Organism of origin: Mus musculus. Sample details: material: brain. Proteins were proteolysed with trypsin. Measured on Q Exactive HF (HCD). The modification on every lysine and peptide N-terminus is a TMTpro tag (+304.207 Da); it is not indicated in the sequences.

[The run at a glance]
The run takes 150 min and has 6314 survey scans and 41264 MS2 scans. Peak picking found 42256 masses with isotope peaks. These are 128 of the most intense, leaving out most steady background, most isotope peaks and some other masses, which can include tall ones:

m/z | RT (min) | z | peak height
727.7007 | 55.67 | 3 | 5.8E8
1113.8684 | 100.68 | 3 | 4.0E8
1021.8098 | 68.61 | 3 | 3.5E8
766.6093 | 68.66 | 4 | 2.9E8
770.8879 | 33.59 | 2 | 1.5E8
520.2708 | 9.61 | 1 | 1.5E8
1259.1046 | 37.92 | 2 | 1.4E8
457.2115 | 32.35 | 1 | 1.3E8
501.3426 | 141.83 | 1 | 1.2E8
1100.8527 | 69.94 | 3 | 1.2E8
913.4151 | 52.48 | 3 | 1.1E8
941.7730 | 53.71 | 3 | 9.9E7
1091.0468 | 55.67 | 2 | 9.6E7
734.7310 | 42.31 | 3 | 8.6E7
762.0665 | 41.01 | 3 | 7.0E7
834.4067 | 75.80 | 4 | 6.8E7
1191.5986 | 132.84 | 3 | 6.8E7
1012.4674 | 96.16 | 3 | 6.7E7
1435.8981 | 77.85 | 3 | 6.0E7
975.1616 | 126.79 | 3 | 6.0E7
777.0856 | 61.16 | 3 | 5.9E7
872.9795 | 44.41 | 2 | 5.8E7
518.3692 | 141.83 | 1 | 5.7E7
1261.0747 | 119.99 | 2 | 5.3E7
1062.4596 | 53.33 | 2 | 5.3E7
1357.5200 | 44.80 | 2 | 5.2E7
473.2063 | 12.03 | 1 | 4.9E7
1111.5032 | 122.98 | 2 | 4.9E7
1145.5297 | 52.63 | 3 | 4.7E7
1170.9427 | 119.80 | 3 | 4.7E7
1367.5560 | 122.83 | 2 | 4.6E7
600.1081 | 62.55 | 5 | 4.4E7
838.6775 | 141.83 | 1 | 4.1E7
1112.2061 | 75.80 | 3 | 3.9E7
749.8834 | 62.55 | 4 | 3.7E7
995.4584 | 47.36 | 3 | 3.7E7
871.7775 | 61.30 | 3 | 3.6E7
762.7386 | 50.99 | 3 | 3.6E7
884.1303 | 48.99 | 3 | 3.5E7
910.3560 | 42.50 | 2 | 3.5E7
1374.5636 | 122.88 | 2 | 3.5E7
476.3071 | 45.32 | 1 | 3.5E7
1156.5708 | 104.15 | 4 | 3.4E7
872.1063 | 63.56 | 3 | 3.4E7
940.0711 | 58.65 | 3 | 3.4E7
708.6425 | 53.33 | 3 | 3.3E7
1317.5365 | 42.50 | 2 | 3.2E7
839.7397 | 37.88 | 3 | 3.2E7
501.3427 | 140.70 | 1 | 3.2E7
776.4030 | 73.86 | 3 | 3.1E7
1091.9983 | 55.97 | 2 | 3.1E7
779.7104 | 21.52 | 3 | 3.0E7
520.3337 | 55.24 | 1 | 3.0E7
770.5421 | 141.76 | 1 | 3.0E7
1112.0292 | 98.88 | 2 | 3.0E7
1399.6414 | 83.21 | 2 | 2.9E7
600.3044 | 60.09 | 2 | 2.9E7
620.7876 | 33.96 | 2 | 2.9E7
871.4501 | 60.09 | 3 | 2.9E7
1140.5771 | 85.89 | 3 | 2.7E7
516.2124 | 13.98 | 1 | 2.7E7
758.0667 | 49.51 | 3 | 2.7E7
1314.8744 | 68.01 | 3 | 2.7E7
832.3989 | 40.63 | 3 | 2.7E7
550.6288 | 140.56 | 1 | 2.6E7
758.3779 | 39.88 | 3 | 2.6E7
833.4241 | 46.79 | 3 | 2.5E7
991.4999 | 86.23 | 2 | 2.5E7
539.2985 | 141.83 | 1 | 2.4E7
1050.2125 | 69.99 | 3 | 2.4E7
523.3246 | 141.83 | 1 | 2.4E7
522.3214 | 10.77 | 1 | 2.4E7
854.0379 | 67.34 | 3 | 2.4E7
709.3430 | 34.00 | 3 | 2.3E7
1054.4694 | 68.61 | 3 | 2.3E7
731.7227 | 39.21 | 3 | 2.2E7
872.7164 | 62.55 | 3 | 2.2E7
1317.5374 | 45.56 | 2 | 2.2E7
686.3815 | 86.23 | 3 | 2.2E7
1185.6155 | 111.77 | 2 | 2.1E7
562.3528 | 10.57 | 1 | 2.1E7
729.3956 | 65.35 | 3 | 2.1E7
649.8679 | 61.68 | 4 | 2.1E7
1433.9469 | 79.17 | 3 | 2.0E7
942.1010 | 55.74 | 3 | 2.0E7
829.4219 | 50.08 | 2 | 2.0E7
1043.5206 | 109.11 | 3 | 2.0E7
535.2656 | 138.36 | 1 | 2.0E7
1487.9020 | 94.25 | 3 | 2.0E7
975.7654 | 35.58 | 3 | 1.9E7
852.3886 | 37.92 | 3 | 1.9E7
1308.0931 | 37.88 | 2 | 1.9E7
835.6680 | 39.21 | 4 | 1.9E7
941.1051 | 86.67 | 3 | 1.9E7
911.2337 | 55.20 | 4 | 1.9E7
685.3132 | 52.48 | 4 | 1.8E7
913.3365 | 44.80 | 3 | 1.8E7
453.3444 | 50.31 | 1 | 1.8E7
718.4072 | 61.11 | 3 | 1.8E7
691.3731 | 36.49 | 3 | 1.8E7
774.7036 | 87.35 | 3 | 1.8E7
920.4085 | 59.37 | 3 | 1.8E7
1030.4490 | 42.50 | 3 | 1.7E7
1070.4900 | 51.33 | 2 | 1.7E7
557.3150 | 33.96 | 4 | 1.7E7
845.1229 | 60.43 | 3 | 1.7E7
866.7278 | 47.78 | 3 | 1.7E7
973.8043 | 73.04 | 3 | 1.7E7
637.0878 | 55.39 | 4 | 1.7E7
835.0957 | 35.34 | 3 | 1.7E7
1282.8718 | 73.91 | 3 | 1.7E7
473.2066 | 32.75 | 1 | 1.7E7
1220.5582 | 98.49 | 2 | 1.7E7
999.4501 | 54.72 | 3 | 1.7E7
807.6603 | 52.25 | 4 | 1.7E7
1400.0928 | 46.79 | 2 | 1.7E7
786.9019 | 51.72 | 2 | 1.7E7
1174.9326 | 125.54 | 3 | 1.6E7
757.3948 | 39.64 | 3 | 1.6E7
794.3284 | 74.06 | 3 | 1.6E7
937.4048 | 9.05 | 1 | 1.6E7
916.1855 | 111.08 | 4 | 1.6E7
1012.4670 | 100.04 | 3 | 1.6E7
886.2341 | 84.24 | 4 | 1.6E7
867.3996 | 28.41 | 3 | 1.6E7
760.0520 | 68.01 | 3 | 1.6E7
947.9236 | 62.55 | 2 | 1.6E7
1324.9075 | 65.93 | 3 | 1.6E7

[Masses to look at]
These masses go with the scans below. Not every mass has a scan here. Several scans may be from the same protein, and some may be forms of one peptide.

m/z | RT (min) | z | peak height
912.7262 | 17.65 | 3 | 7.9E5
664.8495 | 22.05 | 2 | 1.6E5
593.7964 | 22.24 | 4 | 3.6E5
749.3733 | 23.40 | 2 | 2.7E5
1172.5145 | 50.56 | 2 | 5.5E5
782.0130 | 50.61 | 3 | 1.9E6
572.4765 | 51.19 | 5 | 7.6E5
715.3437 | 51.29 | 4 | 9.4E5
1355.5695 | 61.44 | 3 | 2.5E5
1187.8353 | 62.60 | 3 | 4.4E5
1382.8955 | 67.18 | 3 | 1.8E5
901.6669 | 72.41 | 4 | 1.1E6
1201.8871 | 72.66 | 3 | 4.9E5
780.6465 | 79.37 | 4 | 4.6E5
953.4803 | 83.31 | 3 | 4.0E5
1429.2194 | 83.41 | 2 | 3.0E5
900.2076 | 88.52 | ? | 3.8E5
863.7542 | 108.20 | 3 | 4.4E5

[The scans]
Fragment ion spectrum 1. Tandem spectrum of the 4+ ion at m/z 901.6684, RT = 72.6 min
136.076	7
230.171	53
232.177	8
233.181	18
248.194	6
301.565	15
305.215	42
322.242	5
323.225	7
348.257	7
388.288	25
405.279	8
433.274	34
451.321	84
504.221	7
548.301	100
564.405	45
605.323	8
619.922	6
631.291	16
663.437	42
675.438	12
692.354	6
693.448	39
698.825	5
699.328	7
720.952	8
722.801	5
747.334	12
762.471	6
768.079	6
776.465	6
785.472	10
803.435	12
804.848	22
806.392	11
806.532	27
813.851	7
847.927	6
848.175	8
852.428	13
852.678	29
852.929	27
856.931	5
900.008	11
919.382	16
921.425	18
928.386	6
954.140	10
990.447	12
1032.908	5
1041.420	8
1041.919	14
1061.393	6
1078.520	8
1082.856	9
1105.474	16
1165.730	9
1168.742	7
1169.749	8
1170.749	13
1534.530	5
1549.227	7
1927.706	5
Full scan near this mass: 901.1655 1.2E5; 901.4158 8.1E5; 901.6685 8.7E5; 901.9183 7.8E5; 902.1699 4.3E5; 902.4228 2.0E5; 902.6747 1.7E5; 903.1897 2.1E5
Identified fragments:
136.076 imm(Y)
305.215 intact tag
405.279 a1
433.274 b1
451.321 y1
548.301 b2
564.405 y2
605.323 b3
619.922 y5++
631.291 b9-H2O++
675.438 y3-H2O
692.354 b4
693.448 y3
776.465 y8-H3PO4++
806.392 b5
806.532 y4
921.425 b6
990.447 b7-H2O
1105.474 b8-H2O
Sequence: QN[Deamidated]GSNDSDRY[Phospho]SDNDEDS[Phospho]KIELK at M+1 (0.90)
Protein: Lamina-associated polypeptide 2, isoforms beta/delta/epsilon/gamma (Tmpo, Q61029)

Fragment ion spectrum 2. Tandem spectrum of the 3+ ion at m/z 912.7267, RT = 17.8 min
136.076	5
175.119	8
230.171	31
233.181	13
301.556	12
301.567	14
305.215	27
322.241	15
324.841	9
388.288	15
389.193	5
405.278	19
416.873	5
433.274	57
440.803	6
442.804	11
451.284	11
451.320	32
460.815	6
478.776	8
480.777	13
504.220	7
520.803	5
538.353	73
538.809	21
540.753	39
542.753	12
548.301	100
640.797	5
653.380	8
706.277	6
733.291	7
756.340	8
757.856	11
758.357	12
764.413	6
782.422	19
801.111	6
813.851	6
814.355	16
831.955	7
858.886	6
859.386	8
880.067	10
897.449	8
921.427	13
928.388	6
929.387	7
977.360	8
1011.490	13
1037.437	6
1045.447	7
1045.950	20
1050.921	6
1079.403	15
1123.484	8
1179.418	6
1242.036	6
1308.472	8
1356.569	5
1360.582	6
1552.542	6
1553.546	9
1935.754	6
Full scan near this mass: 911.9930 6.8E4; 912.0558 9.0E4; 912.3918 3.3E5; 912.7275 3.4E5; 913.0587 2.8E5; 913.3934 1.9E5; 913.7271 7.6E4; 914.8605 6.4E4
Identified fragments:
136.076 imm(Y)
305.215 intact tag
405.278 a1
433.274 b1
451.320 y1
538.353 y2
548.301 b2
653.380 y3
756.340 b11-H3PO4++
757.856 y10-H2O++
758.357 y10-H2O++ iso1
764.413 y4-H2O
782.422 y4
813.851 b12-H3PO4++
814.355 b12-H3PO4++ iso1
858.886 y12-H2O++
859.386 y12-NH3++
897.449 y5
928.388 b14-H3PO4++
1011.490 y6
1045.447 y16-H3PO4++
1045.950 y16-H3PO4++ iso1
Sequence: QN[Deamidated]GS[Phospho]NDSDRYSDNDEDSK at M+1 (0.90)
Protein: Lamina-associated polypeptide 2, isoforms beta/delta/epsilon/gamma (Tmpo, Q61029)

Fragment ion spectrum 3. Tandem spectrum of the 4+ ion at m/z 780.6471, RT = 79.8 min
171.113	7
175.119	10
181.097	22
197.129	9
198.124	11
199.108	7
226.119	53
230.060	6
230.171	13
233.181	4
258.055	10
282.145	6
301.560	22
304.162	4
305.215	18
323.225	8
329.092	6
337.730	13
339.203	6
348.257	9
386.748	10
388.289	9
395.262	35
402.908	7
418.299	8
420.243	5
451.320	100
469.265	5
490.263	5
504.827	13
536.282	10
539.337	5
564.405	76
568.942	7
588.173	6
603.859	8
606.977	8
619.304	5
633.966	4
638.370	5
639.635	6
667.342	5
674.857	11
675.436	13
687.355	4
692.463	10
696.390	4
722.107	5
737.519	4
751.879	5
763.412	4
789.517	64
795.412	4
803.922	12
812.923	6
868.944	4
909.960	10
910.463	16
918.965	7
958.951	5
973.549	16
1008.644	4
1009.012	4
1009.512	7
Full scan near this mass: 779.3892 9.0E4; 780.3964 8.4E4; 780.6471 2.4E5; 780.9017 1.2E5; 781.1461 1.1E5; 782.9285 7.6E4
Identified fragments:
171.113 internal TP-CO
181.097 internal TP-H2O
197.129 internal VP
198.124 internal PQ-CO
199.108 internal TP
226.119 internal PQ
305.215 intact tag
339.203 internal PQL
386.748 y4-NH3++
395.262 y4++
451.320 y1
504.827 b3++
539.337 b4-H3PO4++
564.405 y2
603.859 b5-H3PO4++
675.436 y3-NH3
687.355 b6-H3PO4++
692.463 y3
737.519 b1
751.879 b7-H3PO4++
789.517 y4
1008.644 b3
Sequence: KRDS[Phospho]ES[Phospho]ESDETPTVPQLK at M+1 (0.75); or KRDS[Phospho]ESESDET[Phospho]PTVPQLK at M+1 (0.15)
Protein: H/ACA ribonucleoprotein complex subunit DKC1 (Dkc1, Q9ESX5)

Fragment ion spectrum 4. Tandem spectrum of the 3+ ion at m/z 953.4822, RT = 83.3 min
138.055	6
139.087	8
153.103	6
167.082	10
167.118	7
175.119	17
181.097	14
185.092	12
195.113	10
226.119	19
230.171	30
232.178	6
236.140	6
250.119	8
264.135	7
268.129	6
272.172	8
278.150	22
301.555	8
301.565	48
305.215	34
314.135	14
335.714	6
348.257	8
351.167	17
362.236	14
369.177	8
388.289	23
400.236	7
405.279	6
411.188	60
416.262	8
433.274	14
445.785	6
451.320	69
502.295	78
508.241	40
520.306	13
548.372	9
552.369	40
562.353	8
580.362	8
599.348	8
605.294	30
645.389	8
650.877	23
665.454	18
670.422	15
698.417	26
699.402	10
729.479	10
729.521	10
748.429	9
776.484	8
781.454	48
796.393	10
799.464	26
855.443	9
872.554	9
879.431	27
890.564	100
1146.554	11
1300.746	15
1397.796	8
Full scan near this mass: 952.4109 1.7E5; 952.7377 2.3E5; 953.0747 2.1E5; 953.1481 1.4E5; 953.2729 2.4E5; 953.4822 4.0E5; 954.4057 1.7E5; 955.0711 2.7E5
Identified fragments:
167.082 internal PS-H2O
167.118 internal PP-CO
185.092 internal PS
195.113 internal PP
226.119 internal PQ
305.215 intact tag
314.135 internal PTD
362.236 b1
405.279 a2
411.188 internal PPTD
433.274 b2
445.785 y5++
451.320 y1
502.295 b3-H3PO4
508.241 internal PPPTD
552.369 y2
599.348 b4-H3PO4
605.294 internal PPPPTD
650.877 y9++
665.454 y3
698.417 b5-H3PO4
699.402 y10++
776.484 y4-NH3
796.393 b5
799.464 b6-H3PO4
872.554 y5-H2O
879.431 b6-H2O
890.564 y5
1300.746 y9
1397.796 y10
Sequence: GAS[Phospho]PVTPSTT[Phospho]PPPPTDPQLTK at M+1 (0.65); or GAS[Phospho]PVTPS[Phospho]TTPPPPTDPQLTK at M+1 (0.15); or GAS[Phospho]PVTPST[Phospho]TPPPPTDPQLTK at M+1 (0.15)
Protein: Centrosomal protein of 170 kDa protein B (Cep170b, Q80U49)

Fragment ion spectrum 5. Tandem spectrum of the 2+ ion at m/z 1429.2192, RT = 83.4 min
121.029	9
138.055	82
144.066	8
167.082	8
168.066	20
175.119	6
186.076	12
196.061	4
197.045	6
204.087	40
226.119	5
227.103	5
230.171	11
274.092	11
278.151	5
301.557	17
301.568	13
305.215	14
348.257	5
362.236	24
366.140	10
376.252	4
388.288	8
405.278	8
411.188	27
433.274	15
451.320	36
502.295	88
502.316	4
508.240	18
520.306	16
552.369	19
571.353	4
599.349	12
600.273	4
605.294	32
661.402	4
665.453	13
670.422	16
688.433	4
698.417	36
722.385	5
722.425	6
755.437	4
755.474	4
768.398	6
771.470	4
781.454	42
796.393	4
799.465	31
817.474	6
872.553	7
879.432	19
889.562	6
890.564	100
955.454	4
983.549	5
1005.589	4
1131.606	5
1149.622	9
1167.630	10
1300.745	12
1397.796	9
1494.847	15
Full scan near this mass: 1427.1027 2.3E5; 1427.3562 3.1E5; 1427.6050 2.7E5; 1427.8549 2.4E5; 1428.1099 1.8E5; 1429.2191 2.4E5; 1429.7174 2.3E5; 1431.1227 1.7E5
Identified fragments:
226.119 internal PQ
305.215 intact tag
362.236 b1
405.278 a2
411.188 internal PPTD
433.274 b2
451.320 y1
502.295 b3-H3PO4
508.240 internal PPPTD
552.369 y2
599.349 b4-H3PO4
600.273 b3
605.294 internal PPPPTD
665.453 y3
698.417 b5-H3PO4
768.398 a5
796.393 b5
799.465 b6-H3PO4
872.553 y5-H2O
879.432 b6-H2O
890.564 y5
983.549 b8-H3PO4
1005.589 y6
1300.745 y9
1397.796 y10
1494.847 y11
Sequence: GAS[Phospho]PVTPSTT[Phospho]PPPPTDPQLTK (0.85); or GAS[Phospho]PVTPST[Phospho]TPPPPTDPQLTK (0.10)
Protein: Centrosomal protein of 170 kDa protein B (Cep170b, Q80U49)

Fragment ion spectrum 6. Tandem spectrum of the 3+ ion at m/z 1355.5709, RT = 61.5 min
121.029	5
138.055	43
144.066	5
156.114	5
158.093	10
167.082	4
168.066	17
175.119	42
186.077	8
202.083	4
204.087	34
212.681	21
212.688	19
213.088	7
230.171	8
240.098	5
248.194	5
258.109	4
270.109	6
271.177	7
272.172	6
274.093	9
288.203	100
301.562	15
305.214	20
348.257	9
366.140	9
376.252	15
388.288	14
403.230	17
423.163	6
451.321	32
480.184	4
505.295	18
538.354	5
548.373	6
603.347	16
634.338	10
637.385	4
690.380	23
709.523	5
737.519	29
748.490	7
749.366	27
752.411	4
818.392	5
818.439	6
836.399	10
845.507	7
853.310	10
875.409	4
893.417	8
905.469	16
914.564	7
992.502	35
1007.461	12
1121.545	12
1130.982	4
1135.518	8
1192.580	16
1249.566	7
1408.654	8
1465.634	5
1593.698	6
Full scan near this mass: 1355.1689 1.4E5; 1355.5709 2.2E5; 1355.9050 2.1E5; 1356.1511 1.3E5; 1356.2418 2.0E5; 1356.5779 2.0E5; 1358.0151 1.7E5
Identified fragments:
158.093 y1-NH3
175.119 y1
202.083 internal NS
213.088 internal PD
240.098 internal EQ-H2O
258.109 internal EQ
270.109 internal PDG
271.177 y2-NH3
288.203 y2
305.214 intact tag
348.257 a1
376.252 b1
403.230 y3
505.295 b2
603.347 y5
634.338 b3
690.380 y6
749.366 b4
818.392 b5-H2O
818.439 y7
836.399 b5
875.409 b6-H2O
893.417 b6
905.469 y8
992.502 y9
1007.461 b7
1121.545 y10
1130.982 y25-H3PO4++
1135.518 b8
1192.580 y11
1249.566 b9
1408.654 y13
1465.634 b11
1593.698 b12
Sequence: AEEDSGNQNSEQIPDGGGGGGGGS[Phospho]DSEAESSQSSLDLR (0.90); or AEEDSGNQNSEQIPDGGGGGGGGSDS[Phospho]EAESSQSSLDLR (0.05)
Protein: E3 ubiquitin-protein ligase HECW1 (Hecw1, Q8K4P8)

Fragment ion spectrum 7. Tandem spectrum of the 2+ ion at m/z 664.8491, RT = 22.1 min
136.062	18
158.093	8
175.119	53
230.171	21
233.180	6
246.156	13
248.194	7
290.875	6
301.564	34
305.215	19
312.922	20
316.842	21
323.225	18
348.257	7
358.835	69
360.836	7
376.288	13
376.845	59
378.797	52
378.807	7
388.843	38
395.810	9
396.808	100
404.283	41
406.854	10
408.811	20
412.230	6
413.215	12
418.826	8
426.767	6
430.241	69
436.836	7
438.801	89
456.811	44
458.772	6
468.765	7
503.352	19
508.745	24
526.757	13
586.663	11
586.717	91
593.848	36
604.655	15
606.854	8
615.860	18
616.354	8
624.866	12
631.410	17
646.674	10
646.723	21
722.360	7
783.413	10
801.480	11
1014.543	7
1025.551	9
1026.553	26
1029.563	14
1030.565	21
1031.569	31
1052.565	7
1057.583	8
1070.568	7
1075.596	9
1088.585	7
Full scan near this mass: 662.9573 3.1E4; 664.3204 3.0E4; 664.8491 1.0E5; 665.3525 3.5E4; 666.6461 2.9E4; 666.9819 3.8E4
Identified fragments:
158.093 y1-NH3
175.119 y1
246.156 y2
305.215 intact tag
376.288 a1
404.283 b1
412.230 y4-H2O
413.215 y4-NH3
430.241 y4
503.352 b2
615.860 precursor-H3PO4++
631.410 b3
801.480 b5-H3PO4
Sequence: VVQTS[Phospho]PSAR (0.90); or VVQT[Phospho]SPSAR (0.05)
Protein: Centrosomal protein of 170 kDa protein B (Cep170b, Q80U49)

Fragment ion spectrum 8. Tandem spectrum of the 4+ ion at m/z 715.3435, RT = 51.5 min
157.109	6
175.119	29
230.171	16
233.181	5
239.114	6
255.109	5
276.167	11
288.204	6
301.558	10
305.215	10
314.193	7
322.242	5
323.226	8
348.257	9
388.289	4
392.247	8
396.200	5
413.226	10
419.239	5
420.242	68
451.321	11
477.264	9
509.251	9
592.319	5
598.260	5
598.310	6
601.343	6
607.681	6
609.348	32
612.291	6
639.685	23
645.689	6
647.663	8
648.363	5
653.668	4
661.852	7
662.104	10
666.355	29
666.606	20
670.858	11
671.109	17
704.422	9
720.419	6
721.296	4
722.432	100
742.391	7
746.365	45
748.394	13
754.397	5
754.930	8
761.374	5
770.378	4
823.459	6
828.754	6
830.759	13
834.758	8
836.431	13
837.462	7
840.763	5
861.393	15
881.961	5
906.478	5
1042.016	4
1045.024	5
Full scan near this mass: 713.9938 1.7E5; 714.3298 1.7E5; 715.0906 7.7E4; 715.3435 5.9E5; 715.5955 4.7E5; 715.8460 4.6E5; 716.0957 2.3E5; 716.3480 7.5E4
Identified fragments:
157.109 y1-H2O
175.119 y1
239.114 internal HT
276.167 y2
305.215 intact tag
392.247 a1
396.200 y3-NH3
413.226 y3
420.242 b1
477.264 b2
509.251 b7++
592.319 y5-NH3
609.348 y5
612.291 b9-H3PO4++
704.422 y6-H2O
720.419 y10-H3PO4++
722.432 y6
746.365 b5
837.462 y7
861.393 b6
906.478 y8-H3PO4
Sequence: DGPGDDRHS[Phospho]TKS[Phospho]DLPVHTR (0.85); or DGPGDDRHS[Phospho]T[Phospho]KSDLPVHTR (0.10)
Protein: Centrosomal protein of 170 kDa protein B (Cep170b, Q80U49)

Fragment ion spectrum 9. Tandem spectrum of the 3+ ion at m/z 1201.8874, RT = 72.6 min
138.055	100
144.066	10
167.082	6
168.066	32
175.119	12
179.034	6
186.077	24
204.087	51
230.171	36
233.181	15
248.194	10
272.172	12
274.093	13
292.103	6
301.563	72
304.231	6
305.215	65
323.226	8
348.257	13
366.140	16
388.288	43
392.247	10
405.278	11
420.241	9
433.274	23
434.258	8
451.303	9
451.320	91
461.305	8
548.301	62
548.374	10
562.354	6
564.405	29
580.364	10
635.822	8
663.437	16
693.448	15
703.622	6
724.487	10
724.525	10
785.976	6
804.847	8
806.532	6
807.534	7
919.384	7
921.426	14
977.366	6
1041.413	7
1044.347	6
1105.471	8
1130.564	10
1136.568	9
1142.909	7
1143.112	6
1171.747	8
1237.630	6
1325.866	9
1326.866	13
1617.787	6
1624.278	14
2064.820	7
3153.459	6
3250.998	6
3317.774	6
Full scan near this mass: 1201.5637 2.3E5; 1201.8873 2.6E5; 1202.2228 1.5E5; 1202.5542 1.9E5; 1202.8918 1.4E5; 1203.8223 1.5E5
Identified fragments:
305.215 intact tag
405.278 a1
433.274 b1
451.320 y1
548.301 b2
564.405 y2
693.448 y3
806.532 y4
807.534 y4 iso1
921.426 b6
1105.471 b8-H3PO4
Sequence: QN[Deamidated]GSNDS[Phospho]DRYSDNDEDS[Phospho]KIELK at M+1 (0.90)
Protein: Lamina-associated polypeptide 2, isoforms beta/delta/epsilon/gamma (Tmpo, Q61029)

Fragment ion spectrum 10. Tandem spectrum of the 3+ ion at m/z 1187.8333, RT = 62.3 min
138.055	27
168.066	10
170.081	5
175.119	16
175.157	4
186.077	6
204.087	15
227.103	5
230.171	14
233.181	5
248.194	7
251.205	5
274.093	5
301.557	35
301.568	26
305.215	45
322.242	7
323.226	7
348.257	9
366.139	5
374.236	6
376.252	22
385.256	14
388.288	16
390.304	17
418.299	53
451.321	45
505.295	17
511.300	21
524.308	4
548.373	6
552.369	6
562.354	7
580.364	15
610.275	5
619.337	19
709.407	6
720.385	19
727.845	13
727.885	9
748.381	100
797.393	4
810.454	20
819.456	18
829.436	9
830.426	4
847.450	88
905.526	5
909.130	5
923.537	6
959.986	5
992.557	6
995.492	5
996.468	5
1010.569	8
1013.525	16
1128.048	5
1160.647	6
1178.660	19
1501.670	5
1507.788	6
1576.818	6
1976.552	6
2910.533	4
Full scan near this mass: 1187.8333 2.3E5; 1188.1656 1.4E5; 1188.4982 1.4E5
Identified fragments:
305.215 intact tag
348.257 a1
376.252 b1
451.321 y1
505.295 b2
562.354 y2-H2O
580.364 y2
619.337 b3
709.407 y3
720.385 a4
748.381 b4
810.454 y4
819.456 a5
829.436 b5-H2O
830.426 b5-NH3
847.450 b5
905.526 y5-H2O
923.537 y5
992.557 y6-H2O
1010.569 y6
1013.525 b7-H3PO4
1160.647 y8-H2O
1178.660 y8
1507.788 y11
1576.818 y12-H3PO4
Sequence: AENEVPS[Phospho]PAS[Phospho]S[Phospho]HHS[Phospho]SNQPASLTEEK (0.85); or AENEVPS[Phospho]PAS[Phospho]S[Phospho]HHSS[Phospho]NQPASLTEEK (0.10)
Protein: Membrane-associated guanylate kinase, WW and PDZ domain-containing protein 1 (Magi1, Q6RHR9)

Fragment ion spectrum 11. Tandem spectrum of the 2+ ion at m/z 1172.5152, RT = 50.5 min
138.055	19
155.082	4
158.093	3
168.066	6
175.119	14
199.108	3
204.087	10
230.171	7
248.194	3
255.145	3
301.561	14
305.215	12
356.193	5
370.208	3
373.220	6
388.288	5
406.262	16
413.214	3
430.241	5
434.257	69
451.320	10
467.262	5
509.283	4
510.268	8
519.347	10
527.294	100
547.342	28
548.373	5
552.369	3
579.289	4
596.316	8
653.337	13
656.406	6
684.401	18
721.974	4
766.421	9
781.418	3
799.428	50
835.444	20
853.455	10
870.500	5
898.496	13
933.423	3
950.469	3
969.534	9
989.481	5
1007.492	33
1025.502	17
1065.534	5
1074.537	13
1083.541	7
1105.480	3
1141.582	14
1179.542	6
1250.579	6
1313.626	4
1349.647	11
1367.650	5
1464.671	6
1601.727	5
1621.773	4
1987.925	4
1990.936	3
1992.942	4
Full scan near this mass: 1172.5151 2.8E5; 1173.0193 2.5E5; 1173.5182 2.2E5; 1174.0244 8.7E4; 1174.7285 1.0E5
Identified fragments:
155.082 internal PG
158.093 y1-NH3
175.119 y1
199.108 internal PT
305.215 intact tag
356.193 y3-NH3
373.220 y3
406.262 a1
413.214 y4-NH3
430.241 y4
434.257 b1
509.283 y5-H2O
510.268 y5-NH3
519.347 a2
527.294 y5
547.342 b2
596.316 y6-H3PO4
653.337 y7-H3PO4
656.406 a3
684.401 b3
766.421 y8-H3PO4
781.418 b4-H2O
799.428 b4
870.500 a5
898.496 b5
933.423 y9-H3PO4
969.534 b6
1141.582 b8
1313.626 b10
Sequence: EIHDVAGDGDS[Phospho]LGS[Phospho]PGPTR (0.99)
Protein: Centrosomal protein of 170 kDa protein B (Cep170b, Q80U49)

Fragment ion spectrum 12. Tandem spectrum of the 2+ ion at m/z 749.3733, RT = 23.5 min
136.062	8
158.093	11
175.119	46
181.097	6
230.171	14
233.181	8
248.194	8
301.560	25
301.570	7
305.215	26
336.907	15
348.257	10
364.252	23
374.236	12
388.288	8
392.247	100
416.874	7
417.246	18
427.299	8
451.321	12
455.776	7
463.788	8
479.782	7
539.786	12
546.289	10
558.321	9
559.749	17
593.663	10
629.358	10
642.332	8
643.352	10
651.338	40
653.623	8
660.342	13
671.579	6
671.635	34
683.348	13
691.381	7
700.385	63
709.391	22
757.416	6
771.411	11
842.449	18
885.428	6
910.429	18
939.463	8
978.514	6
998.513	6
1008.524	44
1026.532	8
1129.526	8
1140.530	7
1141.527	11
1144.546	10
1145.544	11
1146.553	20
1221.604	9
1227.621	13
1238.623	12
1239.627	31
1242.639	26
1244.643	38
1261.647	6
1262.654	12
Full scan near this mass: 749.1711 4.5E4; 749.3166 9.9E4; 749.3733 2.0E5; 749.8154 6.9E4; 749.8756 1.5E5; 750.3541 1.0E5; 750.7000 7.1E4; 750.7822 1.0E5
Identified fragments:
158.093 y1-NH3
175.119 y1
305.215 intact tag
364.252 a1
392.247 b1
558.321 b3-H3PO4
629.358 b4-H3PO4
643.352 y7
683.348 y8-NH3
757.416 b6-H3PO4
771.411 y9
842.449 y10
1008.524 y12-H3PO4
Sequence: SPS[Phospho]AAGPSGGGLR (0.95)
Protein: Sphingosine 1-phosphate receptor 5 (S1pr5, Q91X56)

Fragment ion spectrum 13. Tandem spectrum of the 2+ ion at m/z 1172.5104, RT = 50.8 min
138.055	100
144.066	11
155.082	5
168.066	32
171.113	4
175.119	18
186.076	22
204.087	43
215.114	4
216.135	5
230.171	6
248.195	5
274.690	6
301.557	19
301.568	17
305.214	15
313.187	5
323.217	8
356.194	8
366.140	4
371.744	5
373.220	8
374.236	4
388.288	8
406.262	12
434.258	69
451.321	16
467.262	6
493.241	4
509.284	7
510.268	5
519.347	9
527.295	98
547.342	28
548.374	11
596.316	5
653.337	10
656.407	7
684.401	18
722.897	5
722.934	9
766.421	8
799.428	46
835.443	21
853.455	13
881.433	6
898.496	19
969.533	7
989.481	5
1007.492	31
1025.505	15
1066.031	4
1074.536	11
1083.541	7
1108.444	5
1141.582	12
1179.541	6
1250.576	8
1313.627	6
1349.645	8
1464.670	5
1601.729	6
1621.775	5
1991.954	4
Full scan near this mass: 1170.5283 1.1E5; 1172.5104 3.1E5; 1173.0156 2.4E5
Same precursor as scan 11 and at about the same time. The peaks in common include scan 11's b4, b5, b6, b8, b10, y1, y3 and y5.
Identified fragments:
155.082 internal PG
171.113 internal VA
175.119 y1
305.214 intact tag
356.194 y3-NH3
373.220 y3
406.262 a1
434.258 b1
509.284 y5-H2O
510.268 y5-NH3
519.347 a2
527.295 y5
547.342 b2
596.316 y6-H3PO4
653.337 y7-H3PO4
656.407 a3
684.401 b3
766.421 y8-H3PO4
799.428 b4
898.496 b5
969.533 b6
1141.582 b8
1313.627 b10
Sequence: EIHDVAGDGDS[Phospho]LGS[Phospho]PGPTR (0.99)
Protein: Centrosomal protein of 170 kDa protein B (Cep170b, Q80U49)

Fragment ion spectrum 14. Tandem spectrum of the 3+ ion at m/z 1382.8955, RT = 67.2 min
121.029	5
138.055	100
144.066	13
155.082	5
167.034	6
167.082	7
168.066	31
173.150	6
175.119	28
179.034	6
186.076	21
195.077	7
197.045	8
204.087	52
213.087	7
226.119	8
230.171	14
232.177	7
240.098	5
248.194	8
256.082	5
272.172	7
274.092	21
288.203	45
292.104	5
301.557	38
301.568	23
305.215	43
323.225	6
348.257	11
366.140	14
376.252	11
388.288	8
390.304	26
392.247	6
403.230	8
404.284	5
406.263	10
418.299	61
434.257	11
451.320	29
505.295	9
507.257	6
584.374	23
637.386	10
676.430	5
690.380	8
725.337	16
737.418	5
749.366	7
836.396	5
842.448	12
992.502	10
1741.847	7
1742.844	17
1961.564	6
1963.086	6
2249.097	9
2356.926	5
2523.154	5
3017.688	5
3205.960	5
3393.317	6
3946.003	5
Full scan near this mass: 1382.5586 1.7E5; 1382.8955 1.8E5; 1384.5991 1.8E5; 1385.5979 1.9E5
Identified fragments:
175.119 y1
288.203 y2
305.215 intact tag
348.257 a1
376.252 b1
403.230 y3
505.295 b2
690.380 y6
749.366 b4
836.396 b5
992.502 y9
Sequence: AEEDSGNQNS[Phospho]EQIPDGGGGGGGGSDS[Phospho]EAESSQSSLDLR at M+2 (0.20); or AEEDSGNQNS[Phospho]EQIPDGGGGGGGGS[Phospho]DSEAESSQSSLDLR at M+2 (0.10); or AEEDSGNQNSEQIPDGGGGGGGGS[Phospho]DS[Phospho]EAESSQSSLDLR at M+2 (0.05); or AEEDSGNQN[Deamidated]S[Phospho]EQIPDGGGGGGGGS[Phospho]DSEAESSQSSLDLR at M+1 (0.05); or anything else (0.60)
Protein: E3 ubiquitin-protein ligase HECW1 (Hecw1, Q8K4P8), if the peptide is right

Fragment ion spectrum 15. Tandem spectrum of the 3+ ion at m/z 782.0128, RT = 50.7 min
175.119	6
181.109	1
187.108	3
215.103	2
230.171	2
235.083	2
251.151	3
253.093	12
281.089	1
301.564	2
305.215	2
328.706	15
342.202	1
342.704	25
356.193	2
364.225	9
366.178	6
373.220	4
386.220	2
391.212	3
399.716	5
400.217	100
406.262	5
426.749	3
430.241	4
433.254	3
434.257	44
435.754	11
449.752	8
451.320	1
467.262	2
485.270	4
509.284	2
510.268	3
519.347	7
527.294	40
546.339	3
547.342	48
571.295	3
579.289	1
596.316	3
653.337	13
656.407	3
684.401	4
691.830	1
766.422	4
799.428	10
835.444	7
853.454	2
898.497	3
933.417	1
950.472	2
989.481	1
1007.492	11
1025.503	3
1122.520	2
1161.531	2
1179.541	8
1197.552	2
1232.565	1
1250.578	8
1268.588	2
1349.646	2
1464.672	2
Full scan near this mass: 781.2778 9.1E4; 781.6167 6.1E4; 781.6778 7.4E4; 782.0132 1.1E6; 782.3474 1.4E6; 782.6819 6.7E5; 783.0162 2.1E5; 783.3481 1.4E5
The same neutral mass as scan 11, at another charge and at about the same time. The peaks in common include scan 11's b2, b3, b4, b5, y1, y3, y4 and y5.
Identified fragments:
175.119 y1
187.108 internal DV-CO
215.103 internal DV
251.151 internal IH
253.093 internal HD
281.089 internal S[Phospho]L
305.215 intact tag
342.704 b3++
356.193 y3-NH3
366.178 internal IHD
373.220 y3
391.212 b4-H2O++
400.217 b4++
406.262 a1
430.241 y4
434.257 b1
449.752 b5++
485.270 b6++
509.284 y5-H2O
510.268 y5-NH3
519.347 a2
527.294 y5
547.342 b2
571.295 b8++
596.316 y6-H3PO4
653.337 y7-H3PO4
656.407 a3
684.401 b3
691.830 b11-H3PO4++
766.422 y8-H3PO4
799.428 b4
898.497 b5
933.417 y9-H3PO4
Sequence: EIHDVAGDGDS[Phospho]LGS[Phospho]PGPTR (0.99)
Protein: Centrosomal protein of 170 kDa protein B (Cep170b, Q80U49)

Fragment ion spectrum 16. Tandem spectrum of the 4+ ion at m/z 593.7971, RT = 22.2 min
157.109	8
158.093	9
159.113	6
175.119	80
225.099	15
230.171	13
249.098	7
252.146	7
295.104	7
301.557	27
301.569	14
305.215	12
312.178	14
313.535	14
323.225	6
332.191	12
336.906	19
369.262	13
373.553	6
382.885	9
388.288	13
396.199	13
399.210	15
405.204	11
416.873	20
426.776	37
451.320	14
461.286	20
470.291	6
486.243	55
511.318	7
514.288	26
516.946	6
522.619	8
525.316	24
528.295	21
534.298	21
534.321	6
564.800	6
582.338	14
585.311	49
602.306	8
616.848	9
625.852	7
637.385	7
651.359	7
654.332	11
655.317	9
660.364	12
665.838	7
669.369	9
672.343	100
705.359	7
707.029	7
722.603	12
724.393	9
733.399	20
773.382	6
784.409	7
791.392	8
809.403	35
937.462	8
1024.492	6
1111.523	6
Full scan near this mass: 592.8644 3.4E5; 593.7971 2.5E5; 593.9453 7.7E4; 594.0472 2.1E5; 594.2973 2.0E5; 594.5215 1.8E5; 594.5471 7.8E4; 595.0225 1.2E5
Identified fragments:
157.109 y1-H2O
158.093 y1-NH3
175.119 y1
225.099 internal HS
305.215 intact tag
312.178 y2
369.262 b1++
396.199 y7-H2O++
399.210 y3
405.204 y7++
426.776 b2++
461.286 b3-H3PO4++
486.243 y4
525.316 b4-H3PO4++
582.338 b5-H3PO4++
585.311 y5
625.852 b6-H3PO4++
654.332 y6-H2O
655.317 y6-NH3
665.838 b6-H2O++
669.369 b7-H3PO4++
672.343 y6
733.399 b8-H3PO4++
773.382 b8-H2O++
791.392 y7-H2O
809.403 y7
937.462 y8
1024.492 y9
1111.523 y10
Sequence: KDS[Phospho]QNSSQHSVSSHR (0.98)
Protein: Membrane-associated guanylate kinase, WW and PDZ domain-containing protein 1 (Magi1, Q6RHR9)

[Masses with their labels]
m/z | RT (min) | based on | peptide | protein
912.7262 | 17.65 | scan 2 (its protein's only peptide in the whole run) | QN[Deamidated]GS[Phospho]NDSDRYSDNDEDSK at M+1 | Tmpo (rests on one peptide)
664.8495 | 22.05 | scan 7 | VVQTS[Phospho]PSAR (site uncertain) | Cep170b
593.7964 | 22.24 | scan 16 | KDS[Phospho]QNSSQHSVSSHR | Magi1
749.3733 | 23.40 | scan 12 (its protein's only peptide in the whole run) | SPS[Phospho]AAGPSGGGLR | S1pr5 (rests on one peptide)
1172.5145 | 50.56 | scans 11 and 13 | EIHDVAGDGDS[Phospho]LGS[Phospho]PGPTR | Cep170b
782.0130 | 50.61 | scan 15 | EIHDVAGDGDS[Phospho]LGS[Phospho]PGPTR | Cep170b
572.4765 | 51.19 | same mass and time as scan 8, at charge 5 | DGPGDDRHS[Phospho]TKS[Phospho]DLPVHTR (site uncertain) | Cep170b
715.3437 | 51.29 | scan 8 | DGPGDDRHS[Phospho]TKS[Phospho]DLPVHTR (site uncertain) | Cep170b
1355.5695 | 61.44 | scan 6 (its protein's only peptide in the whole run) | AEEDSGNQNSEQIPDGGGGGGGGS[Phospho]DSEAESSQSSLDLR (site uncertain) | Hecw1 (rests on one peptide)
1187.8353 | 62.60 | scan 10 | AENEVPS[Phospho]PAS[Phospho]S[Phospho]HHS[Phospho]SNQPASLTEEK (site uncertain) | Magi1
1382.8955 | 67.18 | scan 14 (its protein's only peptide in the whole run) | AEEDSGNQNS[Phospho]EQIPDGGGGGGGGSDS[Phospho]EAESSQSSLDLR at M+2 (only a guess) | Hecw1, if the peptide is right (rests on one peptide)
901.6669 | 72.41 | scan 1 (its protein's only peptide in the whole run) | QN[Deamidated]GSNDSDRY[Phospho]SDNDEDS[Phospho]KIELK at M+1 | Tmpo (rests on one peptide)
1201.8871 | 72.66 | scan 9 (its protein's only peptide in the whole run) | QN[Deamidated]GSNDS[Phospho]DRYSDNDEDS[Phospho]KIELK at M+1 | Tmpo (rests on one peptide)
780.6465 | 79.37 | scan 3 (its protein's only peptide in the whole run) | KRDS[Phospho]ES[Phospho]ESDETPTVPQLK at M+1 (site uncertain) | Dkc1 (rests on one peptide)
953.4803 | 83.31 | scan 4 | GAS[Phospho]PVTPSTT[Phospho]PPPPTDPQLTK at M+1 (site uncertain) | Cep170b
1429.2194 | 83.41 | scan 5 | GAS[Phospho]PVTPSTT[Phospho]PPPPTDPQLTK (site uncertain) | Cep170b
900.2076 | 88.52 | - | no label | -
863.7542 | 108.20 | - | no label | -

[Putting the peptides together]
- Scans 1, 2 and 9: 2 peptides of Lamina-associated polypeptide 2, isoforms beta/delta/epsilon/gamma (Tmpo, Q61029). These scans cover residues 173-194 of its 452 residues.
- Scans 4, 5, 7, 8, 11, 13 and 15: 4 peptides of Centrosomal protein of 170 kDa protein B (Cep170b, Q80U49). These scans cover residues 329-347, 532-552, 815-823 and 1328-1346 of its 1574 residues.
- Scans 10 and 16: 2 peptides of Membrane-associated guanylate kinase, WW and PDZ domain-containing protein 1 (Magi1, Q6RHR9). These scans cover residues 731-745 and 924-948 of its 1471 residues.